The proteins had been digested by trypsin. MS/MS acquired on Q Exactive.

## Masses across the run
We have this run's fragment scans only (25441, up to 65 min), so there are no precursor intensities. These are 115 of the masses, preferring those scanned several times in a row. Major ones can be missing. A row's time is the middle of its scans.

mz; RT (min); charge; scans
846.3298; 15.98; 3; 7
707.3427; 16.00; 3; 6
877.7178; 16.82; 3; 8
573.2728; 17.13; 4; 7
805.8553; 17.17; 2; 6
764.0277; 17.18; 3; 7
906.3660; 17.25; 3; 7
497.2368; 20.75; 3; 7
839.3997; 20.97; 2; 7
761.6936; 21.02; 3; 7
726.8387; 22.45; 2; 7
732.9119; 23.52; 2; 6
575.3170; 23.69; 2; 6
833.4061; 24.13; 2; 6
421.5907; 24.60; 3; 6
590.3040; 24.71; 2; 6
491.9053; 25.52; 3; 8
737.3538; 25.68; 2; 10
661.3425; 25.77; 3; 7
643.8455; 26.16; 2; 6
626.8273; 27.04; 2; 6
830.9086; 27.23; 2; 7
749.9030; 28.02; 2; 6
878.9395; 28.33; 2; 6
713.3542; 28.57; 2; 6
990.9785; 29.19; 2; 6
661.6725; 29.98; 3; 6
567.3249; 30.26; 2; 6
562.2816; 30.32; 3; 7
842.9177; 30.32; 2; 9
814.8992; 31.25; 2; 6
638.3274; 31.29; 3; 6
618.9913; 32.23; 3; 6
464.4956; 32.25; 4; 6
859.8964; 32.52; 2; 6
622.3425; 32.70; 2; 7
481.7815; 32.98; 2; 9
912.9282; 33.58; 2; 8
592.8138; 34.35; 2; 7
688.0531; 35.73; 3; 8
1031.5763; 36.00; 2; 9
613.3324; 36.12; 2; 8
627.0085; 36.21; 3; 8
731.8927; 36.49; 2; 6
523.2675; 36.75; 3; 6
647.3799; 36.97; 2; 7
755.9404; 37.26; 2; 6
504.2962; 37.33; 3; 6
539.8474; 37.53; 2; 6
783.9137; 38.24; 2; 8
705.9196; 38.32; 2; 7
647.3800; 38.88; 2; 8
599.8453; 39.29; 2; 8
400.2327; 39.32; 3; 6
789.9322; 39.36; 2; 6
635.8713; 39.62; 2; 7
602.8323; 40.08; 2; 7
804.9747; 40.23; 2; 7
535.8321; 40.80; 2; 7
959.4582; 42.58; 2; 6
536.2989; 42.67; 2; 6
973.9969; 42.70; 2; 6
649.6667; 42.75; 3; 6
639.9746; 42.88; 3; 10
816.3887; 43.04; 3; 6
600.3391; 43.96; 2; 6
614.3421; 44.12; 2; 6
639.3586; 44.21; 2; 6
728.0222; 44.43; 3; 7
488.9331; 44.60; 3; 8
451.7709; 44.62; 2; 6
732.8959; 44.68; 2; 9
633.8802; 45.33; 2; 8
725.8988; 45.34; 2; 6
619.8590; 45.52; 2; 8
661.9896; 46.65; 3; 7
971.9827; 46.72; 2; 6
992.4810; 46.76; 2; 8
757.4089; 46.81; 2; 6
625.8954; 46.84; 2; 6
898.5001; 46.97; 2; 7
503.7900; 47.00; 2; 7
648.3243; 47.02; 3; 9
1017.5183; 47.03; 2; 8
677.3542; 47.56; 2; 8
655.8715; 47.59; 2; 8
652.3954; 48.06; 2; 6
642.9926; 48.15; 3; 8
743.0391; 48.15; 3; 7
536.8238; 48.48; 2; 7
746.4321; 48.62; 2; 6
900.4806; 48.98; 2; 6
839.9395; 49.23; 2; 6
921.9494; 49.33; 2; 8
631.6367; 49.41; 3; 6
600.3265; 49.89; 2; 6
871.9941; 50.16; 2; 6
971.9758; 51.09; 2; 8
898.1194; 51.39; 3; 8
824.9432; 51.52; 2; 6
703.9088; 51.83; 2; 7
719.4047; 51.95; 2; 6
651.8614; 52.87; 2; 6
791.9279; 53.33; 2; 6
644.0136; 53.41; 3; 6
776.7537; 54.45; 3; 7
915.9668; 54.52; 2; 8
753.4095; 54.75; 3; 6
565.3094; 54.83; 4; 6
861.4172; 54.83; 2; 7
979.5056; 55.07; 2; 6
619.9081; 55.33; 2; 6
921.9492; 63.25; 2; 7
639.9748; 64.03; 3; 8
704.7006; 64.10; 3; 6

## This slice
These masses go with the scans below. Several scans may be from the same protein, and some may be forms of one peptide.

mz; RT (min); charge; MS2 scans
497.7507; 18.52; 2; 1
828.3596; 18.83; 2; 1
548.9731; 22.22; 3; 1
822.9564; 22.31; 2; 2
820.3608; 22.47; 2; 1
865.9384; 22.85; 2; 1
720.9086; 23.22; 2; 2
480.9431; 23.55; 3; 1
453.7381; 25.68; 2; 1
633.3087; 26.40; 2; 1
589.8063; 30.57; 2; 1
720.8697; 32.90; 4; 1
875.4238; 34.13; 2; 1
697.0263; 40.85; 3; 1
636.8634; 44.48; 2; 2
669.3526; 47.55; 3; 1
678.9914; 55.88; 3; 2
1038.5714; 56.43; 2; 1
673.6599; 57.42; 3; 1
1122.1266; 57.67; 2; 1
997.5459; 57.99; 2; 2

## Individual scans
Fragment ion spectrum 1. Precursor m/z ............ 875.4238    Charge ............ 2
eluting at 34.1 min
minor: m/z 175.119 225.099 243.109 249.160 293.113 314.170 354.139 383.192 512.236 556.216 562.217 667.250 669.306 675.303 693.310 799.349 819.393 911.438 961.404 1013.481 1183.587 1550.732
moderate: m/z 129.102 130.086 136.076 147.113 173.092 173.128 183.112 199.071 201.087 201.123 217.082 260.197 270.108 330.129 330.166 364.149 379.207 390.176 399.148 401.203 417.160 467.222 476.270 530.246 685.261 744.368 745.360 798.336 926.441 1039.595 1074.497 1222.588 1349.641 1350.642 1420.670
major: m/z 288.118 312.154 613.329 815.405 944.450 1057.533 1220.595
Proposed sequence: no confident match

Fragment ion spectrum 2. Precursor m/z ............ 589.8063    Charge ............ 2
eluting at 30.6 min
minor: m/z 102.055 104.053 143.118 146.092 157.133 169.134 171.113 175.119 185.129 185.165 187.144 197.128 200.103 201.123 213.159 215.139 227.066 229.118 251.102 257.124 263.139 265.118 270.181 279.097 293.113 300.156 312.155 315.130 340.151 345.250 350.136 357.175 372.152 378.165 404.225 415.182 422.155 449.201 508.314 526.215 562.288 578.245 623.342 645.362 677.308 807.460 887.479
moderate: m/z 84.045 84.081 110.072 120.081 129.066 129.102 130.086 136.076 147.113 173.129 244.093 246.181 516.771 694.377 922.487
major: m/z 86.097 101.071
Proposed sequence: GAQDLADYVVK
Confidence: secure, 99%
Assigned peaks: [(84.045, "Q-NH3 immonium"), (84.081, "K-NH3 immonium"), (86.097, "L/I immonium"), (101.071, "a(2)"), (129.066, "b(2)"), (129.102, "y(1)-H2O"), (130.086, "y(1)-NH3"), (136.076, "Y immonium"), (147.113, "y(1)"), (157.133, "LA-CO internal"), (185.129, "LA internal"), (200.103, "AQ internal"), (201.123, "DL-CO internal"), (229.118, "DL internal"), (244.093, "QD internal"), (246.181, "y(2)"), (251.102, "DY-CO internal"), (257.124, "b(3)"), (263.139, "YV internal"), (279.097, "DY internal"), (300.156, "DLA internal"), (315.130, "AQD internal"), (345.250, "y(3)"), (350.136, "ADY internal"), (357.175, "QDL internal"), (372.152, "b(4)"), (378.165, "DYV internal"), (415.182, "DLAD internal"), (449.201, "ADYV internal"), (508.314, "y(4)"), (516.771, "y(9)-H2O++"), (623.342, "y(5)"), (694.377, "y(6)"), (807.460, "y(7)"), (922.487, "y(8)")]

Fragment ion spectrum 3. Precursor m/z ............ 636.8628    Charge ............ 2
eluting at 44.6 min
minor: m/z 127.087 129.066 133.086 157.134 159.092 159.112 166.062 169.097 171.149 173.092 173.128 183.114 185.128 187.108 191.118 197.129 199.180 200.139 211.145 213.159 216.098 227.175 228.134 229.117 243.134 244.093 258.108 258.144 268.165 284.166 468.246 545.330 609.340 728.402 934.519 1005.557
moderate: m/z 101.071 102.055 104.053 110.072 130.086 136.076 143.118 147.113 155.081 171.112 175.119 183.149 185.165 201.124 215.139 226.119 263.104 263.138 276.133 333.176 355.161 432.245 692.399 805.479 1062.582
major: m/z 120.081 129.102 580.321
Proposed sequence: LPGAELFLVGEK
Confidence: secure, 99%
Assigned peaks: [(102.055, "E immonium"), (120.081, "F immonium"), (129.102, "y(1)-H2O"), (130.086, "y(1)-NH3"), (147.113, "y(1)"), (183.149, "a(2)"), (211.145, "b(2)"), (226.119, "PGA internal"), (258.108, "GAE internal"), (258.144, "y(2)-H2O"), (268.165, "b(3)"), (333.176, "y(3)"), (355.161, "PGAE internal"), (432.245, "y(4)"), (468.246, "b(5)"), (545.330, "y(5)"), (580.321, "y(11)++"), (692.399, "y(6)"), (728.402, "b(7)"), (805.479, "y(7)"), (934.519, "y(8)"), (1005.557, "y(9)"), (1062.582, "y(10)")]

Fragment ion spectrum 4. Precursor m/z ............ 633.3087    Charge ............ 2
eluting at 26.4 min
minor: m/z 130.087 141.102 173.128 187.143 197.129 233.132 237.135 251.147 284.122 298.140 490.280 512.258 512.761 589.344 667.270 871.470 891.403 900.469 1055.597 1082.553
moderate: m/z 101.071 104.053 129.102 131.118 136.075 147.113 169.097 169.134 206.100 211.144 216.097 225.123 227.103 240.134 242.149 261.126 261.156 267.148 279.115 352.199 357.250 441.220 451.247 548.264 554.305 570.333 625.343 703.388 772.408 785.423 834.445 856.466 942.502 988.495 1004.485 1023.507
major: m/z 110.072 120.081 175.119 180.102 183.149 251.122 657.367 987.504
Proposed sequence: MFSQFALHER
Confidence: secure, 99%
Assigned peaks: [(101.071, "Q immonium"), (104.053, "M immonium"), (110.072, "H immonium"), (120.081, "F immonium"), (175.119, "y(1)"), (251.122, "a(2)"), (279.115, "b(2)"), (441.220, "y(3)"), (554.305, "y(4)"), (625.343, "y(5)"), (772.408, "y(6)"), (900.469, "y(7)"), (987.504, "y(8)")]
Likely co-fragmented peptide: IPAAIHVNPEAQSGGPLAR, 3+, precursor 633.34. Ions: b(2) 211.144, y(6) 570.333, y(7) 657.367, y(8) 785.423, y(9) 856.466, y(11) 1082.553

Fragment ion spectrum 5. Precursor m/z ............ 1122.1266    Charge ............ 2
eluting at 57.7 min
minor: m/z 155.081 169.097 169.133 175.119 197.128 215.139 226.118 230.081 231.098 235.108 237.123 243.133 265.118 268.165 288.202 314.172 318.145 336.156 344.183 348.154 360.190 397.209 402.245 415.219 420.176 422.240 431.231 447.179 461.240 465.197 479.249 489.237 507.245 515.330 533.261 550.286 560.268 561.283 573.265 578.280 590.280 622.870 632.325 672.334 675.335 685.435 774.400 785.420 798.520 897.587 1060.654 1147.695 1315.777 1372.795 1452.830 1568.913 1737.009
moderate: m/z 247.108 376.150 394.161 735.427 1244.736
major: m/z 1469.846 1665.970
Proposed sequence: YTEIAPVPGAPSYVLGIINLR
Confidence: secure, 99%
Assigned peaks: [(155.081, "PG internal"), (169.097, "AP internal"), (169.133, "PV-CO internal"), (175.119, "y(1)"), (197.128, "PV internal"), (215.139, "EI-CO internal"), (226.118, "PGA internal"), (231.098, "TE internal"), (237.123, "a(2)"), (243.133, "EI internal"), (247.108, "b(2)-H2O"), (265.118, "b(2)"), (268.165, "APV internal"), (288.202, "y(2)"), (314.172, "EIA internal"), (344.183, "TEI internal"), (348.154, "PSY internal"), (376.150, "b(3)-H2O"), (394.161, "b(3)"), (402.245, "y(3)"), (415.219, "TEIA internal"), (422.240, "PVPGA internal"), (479.249, "a(4)"), (489.237, "b(4)-H2O"), (507.245, "b(4)"), (515.330, "y(4)"), (550.286, "a(5)"), (560.268, "b(5)-H2O"), (573.265, "PGAPSY internal"), (578.280, "b(5)"), (622.870, "y(11)++"), (675.335, "b(6)"), (685.435, "y(6)"), (735.427, "y(14)++"), (774.400, "b(7)"), (798.520, "y(7)"), (897.587, "y(8)"), (1060.654, "y(9)"), (1244.736, "y(11)"), (1315.777, "y(12)"), (1372.795, "y(13)"), (1452.830, "y(14)-NH3"), (1469.846, "y(14)"), (1568.913, "y(15)"), (1665.970, "y(16)"), (1737.009, "y(17)")]

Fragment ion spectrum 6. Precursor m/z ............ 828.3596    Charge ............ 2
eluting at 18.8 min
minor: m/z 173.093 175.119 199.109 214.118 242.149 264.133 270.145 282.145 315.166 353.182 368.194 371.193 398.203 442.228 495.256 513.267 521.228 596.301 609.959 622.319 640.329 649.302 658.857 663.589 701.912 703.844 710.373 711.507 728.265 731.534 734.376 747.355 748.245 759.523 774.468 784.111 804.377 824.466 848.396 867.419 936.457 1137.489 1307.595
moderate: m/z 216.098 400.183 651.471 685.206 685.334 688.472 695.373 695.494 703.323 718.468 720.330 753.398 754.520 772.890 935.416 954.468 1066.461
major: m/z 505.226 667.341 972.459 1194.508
Proposed sequence: GM[Oxidation]GSLGAMSQAQGSSDR
Confidence: secure, 99%
Assigned peaks: [(175.119, "y(1)"), (398.203, "b(5)-CH4SO"), (521.228, "y(5)"), (649.302, "y(6)"), (720.330, "y(7)"), (848.396, "y(8)"), (935.416, "y(9)"), (1066.461, "y(10)"), (1137.489, "y(11)"), (1194.508, "y(12)"), (1307.595, "y(13)")]

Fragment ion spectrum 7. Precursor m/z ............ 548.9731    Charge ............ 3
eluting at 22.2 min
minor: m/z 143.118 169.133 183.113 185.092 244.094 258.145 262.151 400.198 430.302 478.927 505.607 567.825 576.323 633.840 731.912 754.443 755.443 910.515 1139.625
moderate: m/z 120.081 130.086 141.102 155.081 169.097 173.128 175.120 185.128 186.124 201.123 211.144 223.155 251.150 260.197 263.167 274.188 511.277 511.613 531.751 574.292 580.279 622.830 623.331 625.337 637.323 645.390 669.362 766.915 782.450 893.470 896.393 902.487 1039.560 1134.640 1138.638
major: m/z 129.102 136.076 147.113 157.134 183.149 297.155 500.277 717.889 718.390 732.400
Proposed sequence: LPPAQVEQHSQGILK
Confidence: secure, 99%
Assigned peaks: [(129.102, "y(1)-H2O"), (130.086, "y(1)-NH3"), (147.113, "y(1)"), (183.149, "a(2)"), (211.144, "b(2)"), (260.197, "y(2)"), (297.155, "PAQ internal"), (430.302, "y(4)"), (478.927, "y(13)+++"), (511.277, "y(9)-H2O++"), (625.337, "y(11)-NH3++"), (633.840, "y(11)++"), (645.390, "y(6)"), (669.362, "y(12)++"), (717.889, "y(13)++"), (718.390, "y(13)++ iso1"), (782.450, "y(7)"), (910.515, "y(8)"), (1039.560, "y(9)")]

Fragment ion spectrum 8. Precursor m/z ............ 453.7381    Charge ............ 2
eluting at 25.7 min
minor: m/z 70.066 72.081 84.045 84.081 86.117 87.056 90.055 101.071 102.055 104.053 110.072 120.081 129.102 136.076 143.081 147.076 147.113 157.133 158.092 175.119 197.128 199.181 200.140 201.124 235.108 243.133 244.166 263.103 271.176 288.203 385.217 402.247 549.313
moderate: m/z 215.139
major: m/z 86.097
Proposed sequence: LEDFNLR
Confidence: probable, 85%
Assigned peaks: [(84.045, "E-H2O immonium"), (86.097, "L/I immonium"), (87.056, "N immonium"), (102.055, "E immonium"), (120.081, "F immonium"), (158.092, "y(1)-NH3"), (175.119, "y(1)"), (215.139, "a(2)"), (235.108, "DF-CO internal"), (243.133, "b(2)"), (263.103, "DF internal"), (271.176, "y(2)-NH3"), (288.203, "y(2)"), (385.217, "y(3)-NH3"), (402.247, "y(3)"), (549.313, "y(4)")]

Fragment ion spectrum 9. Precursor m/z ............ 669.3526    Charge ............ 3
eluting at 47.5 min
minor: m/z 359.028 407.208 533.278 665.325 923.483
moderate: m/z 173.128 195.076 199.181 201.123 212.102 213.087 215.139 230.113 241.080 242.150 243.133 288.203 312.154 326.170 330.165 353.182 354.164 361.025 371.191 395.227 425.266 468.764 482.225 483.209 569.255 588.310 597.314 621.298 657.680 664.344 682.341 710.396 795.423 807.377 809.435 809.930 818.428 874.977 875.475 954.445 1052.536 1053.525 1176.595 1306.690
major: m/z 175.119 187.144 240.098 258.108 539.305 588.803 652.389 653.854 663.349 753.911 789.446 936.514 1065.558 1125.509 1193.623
Proposed sequence: QELESLLQEFHINHIR
Confidence: secure, 99%
Assigned peaks: [(173.128, "SL-CO internal"), (175.119, "y(1)"), (201.123, "SL internal"), (215.139, "EL-CO internal"), (230.113, "a(2)"), (240.098, "b(2)-H2O"), (241.080, "b(2)-NH3"), (242.150, "LQ internal"), (243.133, "EL internal"), (258.108, "b(2)"), (288.203, "y(2)"), (312.154, "LES-H2O internal"), (330.165, "LES internal"), (353.182, "b(3)-H2O"), (354.164, "b(3)-NH3"), (371.191, "b(3)"), (395.227, "y(6)++"), (425.266, "y(3)"), (468.764, "y(7)++"), (482.225, "b(4)-H2O"), (483.209, "b(4)-NH3"), (533.278, "y(8)++"), (539.305, "y(4)"), (569.255, "b(5)-H2O"), (588.310, "y(9)-H2O++"), (588.803, "y(9)-NH3++"), (597.314, "y(9)++"), (652.389, "y(5)"), (653.854, "y(10)++"), (663.349, "precursor-H2O+++"), (682.341, "b(6)-H2O"), (710.396, "y(11)++"), (753.911, "y(12)++"), (789.446, "y(6)"), (795.423, "b(7)-H2O"), (809.435, "y(13)-H2O++"), (809.930, "y(13)-H2O++ iso1"), (818.428, "y(13)++"), (874.977, "y(14)++"), (875.475, "y(14)++ iso1"), (923.483, "b(8)-H2O"), (936.514, "y(7)"), (1052.536, "b(9)-H2O"), (1065.558, "y(8)"), (1176.595, "y(9)-NH3"), (1193.623, "y(9)"), (1306.690, "y(10)")]

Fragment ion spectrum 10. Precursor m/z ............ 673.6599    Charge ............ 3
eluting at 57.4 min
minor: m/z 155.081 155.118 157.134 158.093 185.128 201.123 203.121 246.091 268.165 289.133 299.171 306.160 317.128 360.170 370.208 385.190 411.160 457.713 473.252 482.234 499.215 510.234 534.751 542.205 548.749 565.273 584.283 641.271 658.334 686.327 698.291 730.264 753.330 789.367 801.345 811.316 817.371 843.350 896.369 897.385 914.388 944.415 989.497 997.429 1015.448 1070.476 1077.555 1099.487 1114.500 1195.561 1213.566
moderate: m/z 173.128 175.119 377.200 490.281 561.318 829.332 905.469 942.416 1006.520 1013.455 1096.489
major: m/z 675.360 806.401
Proposed sequence: VTGDHMGMLATVMNALAMR
Confidence: secure, 99%
Assigned peaks: [(157.134, "LA-CO internal"), (158.093, "y(1)-NH3"), (173.128, "a(2)"), (175.119, "y(1)"), (185.128, "LA internal"), (201.123, "b(2)"), (246.091, "MN internal"), (289.133, "y(2)-NH3"), (299.171, "NAL internal"), (306.160, "y(2)"), (317.128, "MNA internal"), (360.170, "y(3)-NH3"), (370.208, "NALA internal"), (377.200, "y(3)"), (411.160, "TGDH internal"), (473.252, "y(4)-NH3"), (482.234, "a(5)"), (490.281, "y(4)"), (510.234, "b(5)"), (548.749, "b(11)-H2O++"), (561.318, "y(5)"), (641.271, "b(6)"), (658.334, "y(6)-NH3"), (675.360, "y(6)"), (698.291, "b(7)"), (789.367, "y(7)-NH3"), (806.401, "y(7)"), (811.316, "b(8)-H2O"), (829.332, "b(8)"), (905.469, "y(8)"), (942.416, "b(9)"), (989.497, "y(9)-NH3"), (1006.520, "y(9)"), (1013.455, "b(10)"), (1077.555, "y(10)"), (1096.489, "b(11)-H2O"), (1114.500, "b(11)"), (1195.561, "b(12)-H2O"), (1213.566, "b(12)")]

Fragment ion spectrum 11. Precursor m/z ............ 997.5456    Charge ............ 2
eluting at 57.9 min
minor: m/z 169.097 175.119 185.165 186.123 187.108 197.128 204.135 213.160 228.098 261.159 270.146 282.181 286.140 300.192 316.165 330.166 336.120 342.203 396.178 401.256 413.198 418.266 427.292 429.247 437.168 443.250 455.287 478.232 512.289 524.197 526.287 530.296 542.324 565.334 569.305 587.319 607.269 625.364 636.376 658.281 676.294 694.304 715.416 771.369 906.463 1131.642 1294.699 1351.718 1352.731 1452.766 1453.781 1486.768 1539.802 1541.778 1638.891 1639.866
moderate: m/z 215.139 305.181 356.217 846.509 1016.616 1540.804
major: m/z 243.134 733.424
Proposed sequence: LELVSTGYDGIIPAFLTGK
Confidence: secure, 99%
Assigned peaks: [(169.097, "PA internal"), (185.165, "LV-CO internal"), (186.123, "y(2)-H2O"), (187.108, "y(2)-NH3"), (204.135, "y(2)"), (213.160, "LV internal"), (215.139, "a(2)"), (243.134, "b(2)"), (261.159, "FL internal"), (282.181, "IPA internal"), (286.140, "DGI internal"), (300.192, "LVS internal"), (305.181, "y(3)"), (316.165, "PAF internal"), (336.120, "GYD internal"), (342.203, "ELV internal"), (356.217, "b(3)"), (418.266, "y(4)"), (427.292, "a(4)"), (429.247, "IPAF internal"), (437.168, "TGYD internal"), (455.287, "b(4)"), (530.296, "PAFLT internal"), (542.324, "b(5)"), (565.334, "y(5)"), (587.319, "PAFLTG internal"), (625.364, "b(6)-H2O"), (636.376, "y(6)"), (715.416, "y(7)-H2O"), (733.424, "y(7)"), (846.509, "y(8)"), (1016.616, "y(10)"), (1131.642, "y(11)"), (1294.699, "y(12)"), (1351.718, "y(13)"), (1352.731, "y(13) iso1"), (1452.766, "y(14)"), (1453.781, "y(14) iso1"), (1539.802, "y(15)"), (1540.804, "y(15) iso1"), (1638.891, "y(16)")]

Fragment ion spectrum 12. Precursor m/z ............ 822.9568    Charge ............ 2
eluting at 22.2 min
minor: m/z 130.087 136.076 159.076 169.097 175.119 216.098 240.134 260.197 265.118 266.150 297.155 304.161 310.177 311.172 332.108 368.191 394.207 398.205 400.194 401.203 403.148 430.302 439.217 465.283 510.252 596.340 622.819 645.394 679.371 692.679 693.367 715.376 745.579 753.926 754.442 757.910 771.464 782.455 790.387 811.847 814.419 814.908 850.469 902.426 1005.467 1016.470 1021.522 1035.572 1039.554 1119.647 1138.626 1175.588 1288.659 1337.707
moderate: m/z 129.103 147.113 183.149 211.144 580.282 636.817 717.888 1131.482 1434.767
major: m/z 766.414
Same neutral mass as scan 7, in a different charge state and at about the same time. The peaks in common include that scan's b(2), y(1), y(2), y(4), y(6), y(7), y(9) and y(13)++.
Proposed sequence: LPPAQVEQHSQGILK
Confidence: secure, 99%
Assigned peaks: [(129.103, "y(1)-H2O"), (130.087, "y(1)-NH3"), (147.113, "y(1)"), (169.097, "PA internal"), (183.149, "a(2)"), (211.144, "b(2)"), (216.098, "SQ internal"), (260.197, "y(2)"), (266.150, "PPA internal"), (297.155, "PAQ internal"), (394.207, "PPAQ internal"), (430.302, "y(4)"), (636.817, "b(12)++"), (645.394, "y(6)"), (693.367, "b(13)++"), (717.888, "y(13)++"), (766.414, "y(14)++"), (782.455, "y(7)"), (1039.554, "y(9)"), (1138.626, "y(10)"), (1337.707, "y(12)"), (1434.767, "y(13)")]

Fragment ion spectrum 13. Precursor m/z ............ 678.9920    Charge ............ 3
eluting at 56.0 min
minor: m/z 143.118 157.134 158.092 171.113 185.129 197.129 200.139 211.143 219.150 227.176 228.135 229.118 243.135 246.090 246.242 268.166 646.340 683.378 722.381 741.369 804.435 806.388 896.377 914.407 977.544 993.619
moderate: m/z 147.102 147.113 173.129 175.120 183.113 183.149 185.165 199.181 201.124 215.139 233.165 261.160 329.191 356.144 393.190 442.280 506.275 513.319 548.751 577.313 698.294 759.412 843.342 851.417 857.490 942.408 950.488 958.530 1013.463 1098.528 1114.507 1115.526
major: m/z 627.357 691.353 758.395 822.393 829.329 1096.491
Relative to scan 10, the neutral mass is about 16.00 Da heavier. Shared peaks include scan 10's b(2), b(7), b(8), b(9), b(10), b(11) and y(1). Moved by the same mass: scan 10's y(3) to 393.190, y(4) to 506.275, y(5) to 577.313, y(6) to 691.353, y(7) to 822.393.
Proposed sequence: VTGDHMGMLATVMNALAM[Oxidation]R
Confidence: secure, 99%
Assigned peaks: [(157.134, "LA-CO internal"), (158.092, "y(1)-NH3"), (173.129, "a(2)"), (175.120, "y(1)"), (183.113, "b(2)-H2O"), (185.129, "LA internal"), (201.124, "b(2)"), (246.090, "MN internal"), (329.191, "y(3)-CH4SO"), (393.190, "y(3)"), (442.280, "y(4)-CH4SO"), (506.275, "y(4)"), (548.751, "b(11)-H2O++"), (577.313, "y(5)"), (627.357, "y(6)-CH4SO"), (691.353, "y(6)"), (698.294, "b(7)"), (758.395, "y(7)-CH4SO"), (822.393, "y(7)"), (829.329, "b(8)"), (942.408, "b(9)"), (1013.463, "b(10)"), (1096.491, "b(11)-H2O"), (1114.507, "b(11)")]

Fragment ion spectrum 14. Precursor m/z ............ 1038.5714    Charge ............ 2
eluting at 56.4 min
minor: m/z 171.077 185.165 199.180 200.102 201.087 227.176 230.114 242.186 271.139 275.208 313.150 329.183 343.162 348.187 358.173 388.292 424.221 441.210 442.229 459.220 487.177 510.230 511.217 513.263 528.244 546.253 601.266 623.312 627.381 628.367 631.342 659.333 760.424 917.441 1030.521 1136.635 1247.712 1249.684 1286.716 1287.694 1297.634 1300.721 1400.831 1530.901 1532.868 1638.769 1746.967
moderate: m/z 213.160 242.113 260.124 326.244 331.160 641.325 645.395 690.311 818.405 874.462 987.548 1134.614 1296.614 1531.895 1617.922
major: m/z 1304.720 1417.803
Proposed sequence: TSAAQSLIGLFLNDQELKK
Confidence: secure, 99%
Assigned peaks: [(171.077, "b(2)-H2O"), (199.180, "LI-CO internal"), (200.102, "AQ internal"), (227.176, "LI internal"), (230.114, "SAA internal"), (242.113, "b(3)-H2O"), (242.186, "LK internal"), (260.124, "b(3)"), (271.139, "AAQ internal"), (275.208, "y(2)"), (313.150, "b(4)-H2O"), (329.183, "QSL internal"), (331.160, "b(4)"), (343.162, "LND internal"), (358.173, "SAAQ internal"), (388.292, "y(3)"), (441.210, "b(5)-H2O"), (459.220, "b(5)"), (487.177, "NDQE internal"), (528.244, "b(6)-H2O"), (546.253, "b(6)"), (627.381, "y(5)-H2O"), (628.367, "y(5)-NH3"), (631.342, "a(7)"), (641.325, "b(7)-H2O"), (645.395, "y(5)"), (659.333, "b(7)"), (760.424, "y(6)"), (874.462, "y(7)"), (987.548, "y(8)"), (1134.614, "y(9)"), (1286.716, "y(11)-H2O"), (1287.694, "y(11)-NH3"), (1304.720, "y(11)"), (1417.803, "y(12)"), (1530.901, "y(13)"), (1531.895, "y(13) iso1"), (1617.922, "y(14)")]

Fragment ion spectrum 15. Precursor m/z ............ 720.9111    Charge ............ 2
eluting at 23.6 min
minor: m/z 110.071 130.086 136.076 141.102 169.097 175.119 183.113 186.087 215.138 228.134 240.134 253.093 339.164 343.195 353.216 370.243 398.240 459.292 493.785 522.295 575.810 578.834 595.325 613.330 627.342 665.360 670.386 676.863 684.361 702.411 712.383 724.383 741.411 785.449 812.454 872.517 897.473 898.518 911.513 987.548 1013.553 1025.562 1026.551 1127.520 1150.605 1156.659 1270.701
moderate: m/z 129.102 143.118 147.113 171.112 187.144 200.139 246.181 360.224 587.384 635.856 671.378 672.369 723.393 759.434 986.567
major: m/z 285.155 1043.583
Proposed sequence: VANLGNLGDKVNVK
Confidence: secure, 99%
Assigned peaks: [(129.102, "y(1)-H2O"), (130.086, "y(1)-NH3"), (143.118, "a(2)"), (147.113, "y(1)"), (171.112, "b(2)"), (186.087, "AN internal"), (200.139, "NL-CO internal"), (228.134, "NL internal"), (246.181, "y(2)"), (285.155, "b(3)"), (343.195, "y(3)-NH3"), (360.224, "y(3)"), (370.243, "a(4)"), (398.240, "b(4)"), (459.292, "y(4)"), (493.785, "y(9)++"), (522.295, "y(10)++"), (578.834, "y(11)++"), (587.384, "y(5)"), (627.342, "y(12)-NH3++"), (635.856, "y(12)++"), (665.360, "b(7)-NH3"), (671.378, "y(13)++"), (702.411, "y(6)"), (759.434, "y(7)"), (872.517, "y(8)"), (986.567, "y(9)"), (1025.562, "y(10)-H2O"), (1026.551, "y(10)-NH3"), (1043.583, "y(10)"), (1156.659, "y(11)"), (1270.701, "y(12)")]

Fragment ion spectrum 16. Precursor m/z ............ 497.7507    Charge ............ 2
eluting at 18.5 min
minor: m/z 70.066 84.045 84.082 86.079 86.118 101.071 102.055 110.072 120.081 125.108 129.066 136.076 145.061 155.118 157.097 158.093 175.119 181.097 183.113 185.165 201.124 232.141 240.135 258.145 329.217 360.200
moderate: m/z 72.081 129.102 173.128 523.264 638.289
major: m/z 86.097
Proposed sequence: LSGVDYQGR
Confidence: secure, 99%
Assigned peaks: [(72.081, "V immonium"), (84.045, "Q-NH3 immonium"), (86.097, "L/I immonium"), (101.071, "Q immonium"), (129.102, "GV-CO internal"), (136.076, "Y immonium"), (145.061, "SG internal"), (157.097, "GV internal"), (158.093, "y(1)-NH3"), (173.128, "a(2)"), (175.119, "y(1)"), (183.113, "b(2)-H2O"), (201.124, "b(2)"), (232.141, "y(2)"), (240.135, "b(3)-H2O"), (258.145, "b(3)"), (360.200, "y(3)"), (523.264, "y(4)"), (638.289, "y(5)")]

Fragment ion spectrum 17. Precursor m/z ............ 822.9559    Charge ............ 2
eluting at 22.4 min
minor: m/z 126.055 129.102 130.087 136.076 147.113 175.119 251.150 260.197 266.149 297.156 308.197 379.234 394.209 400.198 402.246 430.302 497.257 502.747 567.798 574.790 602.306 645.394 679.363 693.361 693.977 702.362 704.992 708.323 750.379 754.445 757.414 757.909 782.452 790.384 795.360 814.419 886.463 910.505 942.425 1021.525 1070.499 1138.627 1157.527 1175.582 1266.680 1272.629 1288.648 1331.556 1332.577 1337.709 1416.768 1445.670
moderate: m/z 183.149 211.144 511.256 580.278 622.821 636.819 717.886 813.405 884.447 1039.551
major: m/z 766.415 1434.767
The same neutral mass as scan 7, in a different charge state and at about the same time. Recurring here: scan 7's y(1), y(2), y(4), y(6), y(7), y(8), y(9) and y(13)++.
Proposed sequence: LPPAQVEQHSQGILK
Confidence: secure, 99%
Assigned peaks: [(129.102, "y(1)-H2O"), (130.087, "y(1)-NH3"), (147.113, "y(1)"), (183.149, "a(2)"), (211.144, "b(2)"), (260.197, "y(2)"), (266.149, "PPA internal"), (297.156, "PAQ internal"), (308.197, "b(3)"), (379.234, "b(4)"), (394.209, "PPAQ internal"), (430.302, "y(4)"), (636.819, "b(12)++"), (645.394, "y(6)"), (693.361, "b(13)++"), (717.886, "y(13)++"), (757.414, "y(14)-H2O++"), (757.909, "y(14)-H2O++ iso1"), (766.415, "y(14)++"), (782.452, "y(7)"), (910.505, "y(8)"), (1039.551, "y(9)"), (1138.627, "y(10)"), (1266.680, "y(11)"), (1272.629, "b(12)"), (1337.709, "y(12)"), (1416.768, "y(13)-H2O"), (1434.767, "y(13)")]

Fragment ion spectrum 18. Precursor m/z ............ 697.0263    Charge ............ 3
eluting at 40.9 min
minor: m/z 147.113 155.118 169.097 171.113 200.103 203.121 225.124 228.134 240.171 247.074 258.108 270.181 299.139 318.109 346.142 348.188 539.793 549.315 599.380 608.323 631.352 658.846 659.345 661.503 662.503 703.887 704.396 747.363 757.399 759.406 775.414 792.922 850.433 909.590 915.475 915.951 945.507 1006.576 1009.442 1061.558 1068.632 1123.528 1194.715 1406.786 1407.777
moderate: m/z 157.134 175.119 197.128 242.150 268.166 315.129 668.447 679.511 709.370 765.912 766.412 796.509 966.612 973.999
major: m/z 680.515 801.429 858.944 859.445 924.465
Proposed sequence: AAVMDALTTHFRPEFINR
Confidence: secure, 99%
Assigned peaks: [(171.113, "AV internal"), (175.119, "y(1)"), (228.134, "IN internal"), (242.150, "b(3)"), (247.074, "MD internal"), (318.109, "MDA internal"), (346.142, "VMD internal"), (539.793, "y(8)++"), (549.315, "y(4)"), (608.323, "y(9)++"), (658.846, "y(10)++"), (659.345, "y(10)++ iso1"), (709.370, "y(11)++"), (757.399, "y(6)-H2O"), (765.912, "y(12)++"), (766.412, "y(12)++ iso1"), (775.414, "y(6)"), (792.922, "y(13)-NH3++"), (801.429, "y(13)++"), (850.433, "y(14)-NH3++"), (858.944, "y(14)++"), (859.445, "y(14)++ iso1"), (915.951, "y(15)-NH3++"), (924.465, "y(15)++"), (973.999, "y(16)++"), (1061.558, "y(8)-NH3")]
Likely co-fragmented peptide: AQDLGIQPLAVIR, 2+, precursor 697.41. Ions: b(2) 200.103, b(3) 315.129, y(6) 668.447, y(7) 796.509, y(8) 909.590, y(9) 966.612, y(11) 1194.715

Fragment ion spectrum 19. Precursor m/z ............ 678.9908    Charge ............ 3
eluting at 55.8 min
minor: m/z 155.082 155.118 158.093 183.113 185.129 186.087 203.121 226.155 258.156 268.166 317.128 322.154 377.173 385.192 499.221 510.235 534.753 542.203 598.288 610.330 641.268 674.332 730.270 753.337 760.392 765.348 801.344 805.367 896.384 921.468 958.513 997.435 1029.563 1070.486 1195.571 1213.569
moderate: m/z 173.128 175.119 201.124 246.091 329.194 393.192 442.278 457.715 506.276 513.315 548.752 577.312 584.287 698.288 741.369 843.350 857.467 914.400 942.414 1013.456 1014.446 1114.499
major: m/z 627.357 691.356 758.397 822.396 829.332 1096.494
Same precursor as scan 13 and at about the same time. Shared peaks include that scan's b(10), b(11), y(1), y(3), y(4), y(5), y(6) and y(7).
Proposed sequence: VTGDHMGMLATVMNALAM[Oxidation]R
Confidence: secure, 99%
Assigned peaks: [(158.093, "y(1)-NH3"), (173.128, "a(2)"), (175.119, "y(1)"), (183.113, "b(2)-H2O"), (185.129, "LA internal"), (186.087, "NA internal"), (201.124, "b(2)"), (246.091, "MN internal"), (258.156, "y(2)-CH4SO"), (317.128, "MNA internal"), (322.154, "y(2)"), (329.194, "y(3)-CH4SO"), (393.192, "y(3)"), (442.278, "y(4)-CH4SO"), (506.276, "y(4)"), (510.235, "b(5)"), (513.315, "y(5)-CH4SO"), (548.752, "b(11)-H2O++"), (577.312, "y(5)"), (598.288, "b(12)-H2O++"), (627.357, "y(6)-CH4SO"), (641.268, "b(6)"), (674.332, "y(6)-NH3"), (691.356, "y(6)"), (698.288, "b(7)"), (758.397, "y(7)-CH4SO"), (765.348, "b(15)++"), (805.367, "y(7)-NH3"), (822.396, "y(7)"), (829.332, "b(8)"), (857.467, "y(8)-CH4SO"), (921.468, "y(8)"), (942.414, "b(9)"), (958.513, "y(9)-CH4SO"), (1013.456, "b(10)"), (1096.494, "b(11)-H2O"), (1114.499, "b(11)"), (1195.571, "b(12)-H2O"), (1213.569, "b(12)")]

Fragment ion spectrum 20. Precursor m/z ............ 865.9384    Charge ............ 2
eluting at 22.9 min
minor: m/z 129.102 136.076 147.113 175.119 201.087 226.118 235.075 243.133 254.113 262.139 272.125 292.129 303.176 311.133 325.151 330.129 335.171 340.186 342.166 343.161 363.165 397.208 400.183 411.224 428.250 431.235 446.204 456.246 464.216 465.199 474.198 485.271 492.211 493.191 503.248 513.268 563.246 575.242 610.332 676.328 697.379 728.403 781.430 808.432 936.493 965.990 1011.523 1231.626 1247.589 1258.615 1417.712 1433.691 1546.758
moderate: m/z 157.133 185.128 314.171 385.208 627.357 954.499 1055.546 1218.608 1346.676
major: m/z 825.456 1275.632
Proposed sequence: AIEAAGYTEPTPVQQR
Confidence: secure, 99%
Assigned peaks: [(136.076, "Y immonium"), (157.133, "a(2)"), (175.119, "y(1)"), (185.128, "b(2)"), (201.087, "EA internal"), (243.133, "IE internal"), (254.113, "EAA-H2O internal"), (272.125, "EAA internal"), (292.129, "AGY internal"), (303.176, "y(2)"), (314.171, "b(3)"), (363.165, "AAGY internal"), (385.208, "b(4)"), (428.250, "a(5)"), (431.235, "y(3)"), (456.246, "b(5)"), (485.271, "a(6)"), (513.268, "b(6)"), (610.332, "y(5)-NH3"), (627.357, "y(5)"), (676.328, "b(7)"), (728.403, "y(6)"), (808.432, "y(7)-NH3"), (825.456, "y(7)"), (936.493, "y(8)-H2O"), (954.499, "y(8)"), (1055.546, "y(9)"), (1218.608, "y(10)"), (1258.615, "y(11)-NH3"), (1275.632, "y(11)"), (1346.676, "y(12)"), (1417.712, "y(13)"), (1546.758, "y(14)")]

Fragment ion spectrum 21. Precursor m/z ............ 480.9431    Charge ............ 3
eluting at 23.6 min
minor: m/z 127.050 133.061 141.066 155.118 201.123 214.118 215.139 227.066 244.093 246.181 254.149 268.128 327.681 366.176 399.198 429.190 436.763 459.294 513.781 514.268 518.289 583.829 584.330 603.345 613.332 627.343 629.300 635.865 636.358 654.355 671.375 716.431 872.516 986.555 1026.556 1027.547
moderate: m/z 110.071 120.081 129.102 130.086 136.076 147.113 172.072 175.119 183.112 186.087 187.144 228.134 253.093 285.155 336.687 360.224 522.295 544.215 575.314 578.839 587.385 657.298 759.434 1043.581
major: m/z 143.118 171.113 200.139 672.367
The same neutral mass as scan 15, at another charge and at about the same time. Recurring here: scan 15's y(7), y(8), y(9), y(10), y(10)++, y(11)++, y(12)++ and y(13)++.
Proposed sequence: VANLGNLGDKVNVK
Confidence: secure, 99%
Assigned peaks: [(129.102, "y(1)-H2O"), (130.086, "y(1)-NH3"), (143.118, "a(2)"), (147.113, "y(1)"), (171.113, "b(2)"), (172.072, "GN internal"), (186.087, "AN internal"), (200.139, "NL-CO internal"), (214.118, "VN internal"), (228.134, "NL internal"), (246.181, "y(2)"), (268.128, "b(3)-NH3"), (285.155, "b(3)"), (360.224, "y(3)"), (399.198, "NLGN internal"), (436.763, "y(8)++"), (459.294, "y(4)"), (513.781, "y(10)-NH3++"), (522.295, "y(10)++"), (578.839, "y(11)++"), (587.385, "y(5)"), (627.343, "y(12)-NH3++"), (635.865, "y(12)++"), (671.375, "y(13)++"), (759.434, "y(7)"), (872.516, "y(8)"), (986.555, "y(9)"), (1026.556, "y(10)-NH3"), (1043.581, "y(10)")]

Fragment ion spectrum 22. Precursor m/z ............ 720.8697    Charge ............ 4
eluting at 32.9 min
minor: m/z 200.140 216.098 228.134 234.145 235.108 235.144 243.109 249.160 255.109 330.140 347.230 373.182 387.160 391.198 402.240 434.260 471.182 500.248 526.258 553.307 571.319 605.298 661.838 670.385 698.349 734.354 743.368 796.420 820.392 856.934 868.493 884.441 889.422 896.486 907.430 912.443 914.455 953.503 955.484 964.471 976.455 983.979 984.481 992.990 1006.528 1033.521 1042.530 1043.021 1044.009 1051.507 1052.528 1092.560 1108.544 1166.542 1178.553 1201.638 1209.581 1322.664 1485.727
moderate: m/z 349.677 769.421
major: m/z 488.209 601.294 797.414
Proposed sequence: RTDDLPVVGSQNLYLTGHDEVHSLSK
Confidence: secure, 99%
Assigned peaks: [(200.140, "NL-CO internal"), (216.098, "SQ internal"), (228.134, "NL internal"), (234.145, "y(2)"), (243.109, "QN internal"), (330.140, "SQN internal"), (347.230, "y(3)"), (349.677, "b(6)++"), (373.182, "b(3)"), (387.160, "GSQN internal"), (391.198, "NLY internal"), (434.260, "y(4)"), (471.182, "b(4)-NH3"), (488.209, "b(4)"), (526.258, "y(9)++"), (553.307, "y(5)-H2O"), (571.319, "y(5)"), (601.294, "b(5)"), (605.298, "y(11)++"), (661.838, "y(12)++"), (670.385, "y(6)"), (698.349, "b(6)"), (734.354, "y(13)-H2O++"), (743.368, "y(13)++"), (769.421, "a(7)"), (797.414, "b(7)"), (856.934, "y(15)++"), (868.493, "a(8)"), (896.486, "b(8)"), (912.443, "y(16)-NH3++"), (914.455, "y(8)"), (953.503, "b(9)"), (955.484, "y(17)-H2O++"), (964.471, "y(17)++"), (983.979, "y(18)-H2O++"), (984.481, "y(18)-NH3++"), (992.990, "y(18)++"), (1033.521, "y(9)-H2O"), (1042.530, "y(19)++"), (1051.507, "y(9)"), (1108.544, "y(10)"), (1209.581, "y(11)"), (1322.664, "y(12)"), (1485.727, "y(13)")]

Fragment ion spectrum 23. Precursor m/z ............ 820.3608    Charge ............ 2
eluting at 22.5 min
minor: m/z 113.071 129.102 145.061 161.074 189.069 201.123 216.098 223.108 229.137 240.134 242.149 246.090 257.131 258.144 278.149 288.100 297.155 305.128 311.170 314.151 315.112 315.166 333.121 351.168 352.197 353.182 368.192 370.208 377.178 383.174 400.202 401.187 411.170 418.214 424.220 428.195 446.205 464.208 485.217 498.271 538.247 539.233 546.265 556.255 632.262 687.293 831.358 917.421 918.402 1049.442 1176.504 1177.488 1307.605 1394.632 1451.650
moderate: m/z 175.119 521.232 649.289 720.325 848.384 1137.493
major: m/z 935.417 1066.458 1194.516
Compared with scan 6, this peptide measures about 16.00 Da lighter. Recurring here: that scan's y(6), y(7), y(8), y(9), y(10), y(11), y(12) and y(13).
Proposed sequence: GMGSLGAMSQAQGSSDR
Confidence: secure, 99%
Assigned peaks: [(145.061, "GS internal"), (161.074, "a(2)"), (175.119, "y(1)"), (189.069, "b(2)"), (201.123, "SL internal"), (216.098, "SQ internal"), (240.134, "GSL-H2O internal"), (242.149, "LGA internal"), (246.090, "b(3)"), (258.144, "GSL internal"), (305.128, "a(4)"), (315.112, "b(4)-H2O"), (315.166, "GSLG internal"), (333.121, "b(4)"), (377.178, "y(3)"), (418.214, "a(5)"), (428.195, "b(5)-H2O"), (446.205, "b(5)"), (464.208, "y(4)"), (485.217, "b(6)-H2O"), (521.232, "y(5)"), (556.255, "b(7)-H2O"), (632.262, "y(6)-NH3"), (649.289, "y(6)"), (687.293, "b(8)-H2O"), (720.325, "y(7)"), (831.358, "y(8)-NH3"), (848.384, "y(8)"), (935.417, "y(9)"), (1066.458, "y(10)"), (1137.493, "y(11)"), (1176.504, "b(13)"), (1177.488, "y(12)-NH3"), (1194.516, "y(12)"), (1307.605, "y(13)"), (1394.632, "y(14)"), (1451.650, "y(15)")]

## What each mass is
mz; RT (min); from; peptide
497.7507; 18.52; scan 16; LSGVDYQGR
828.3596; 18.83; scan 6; GM[Oxidation]GSLGAMSQAQGSSDR
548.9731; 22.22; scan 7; LPPAQVEQHSQGILK
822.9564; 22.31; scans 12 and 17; LPPAQVEQHSQGILK
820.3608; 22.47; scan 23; GMGSLGAMSQAQGSSDR
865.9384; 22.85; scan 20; AIEAAGYTEPTPVQQR
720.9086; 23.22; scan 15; VANLGNLGDKVNVK
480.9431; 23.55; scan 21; VANLGNLGDKVNVK
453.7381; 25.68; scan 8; LEDFNLR
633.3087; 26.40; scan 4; MFSQFALHER
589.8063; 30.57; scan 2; GAQDLADYVVK
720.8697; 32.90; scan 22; RTDDLPVVGSQNLYLTGHDEVHSLSK
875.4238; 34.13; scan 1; unknown
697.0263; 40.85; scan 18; AAVMDALTTHFRPEFINR
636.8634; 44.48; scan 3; LPGAELFLVGEK
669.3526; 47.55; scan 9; QELESLLQEFHINHIR
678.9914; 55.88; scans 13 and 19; VTGDHMGMLATVMNALAM[Oxidation]R
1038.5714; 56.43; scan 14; TSAAQSLIGLFLNDQELKK
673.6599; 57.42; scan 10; VTGDHMGMLATVMNALAMR
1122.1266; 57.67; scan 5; YTEIAPVPGAPSYVLGIINLR
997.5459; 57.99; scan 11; LELVSTGYDGIIPAFLTGK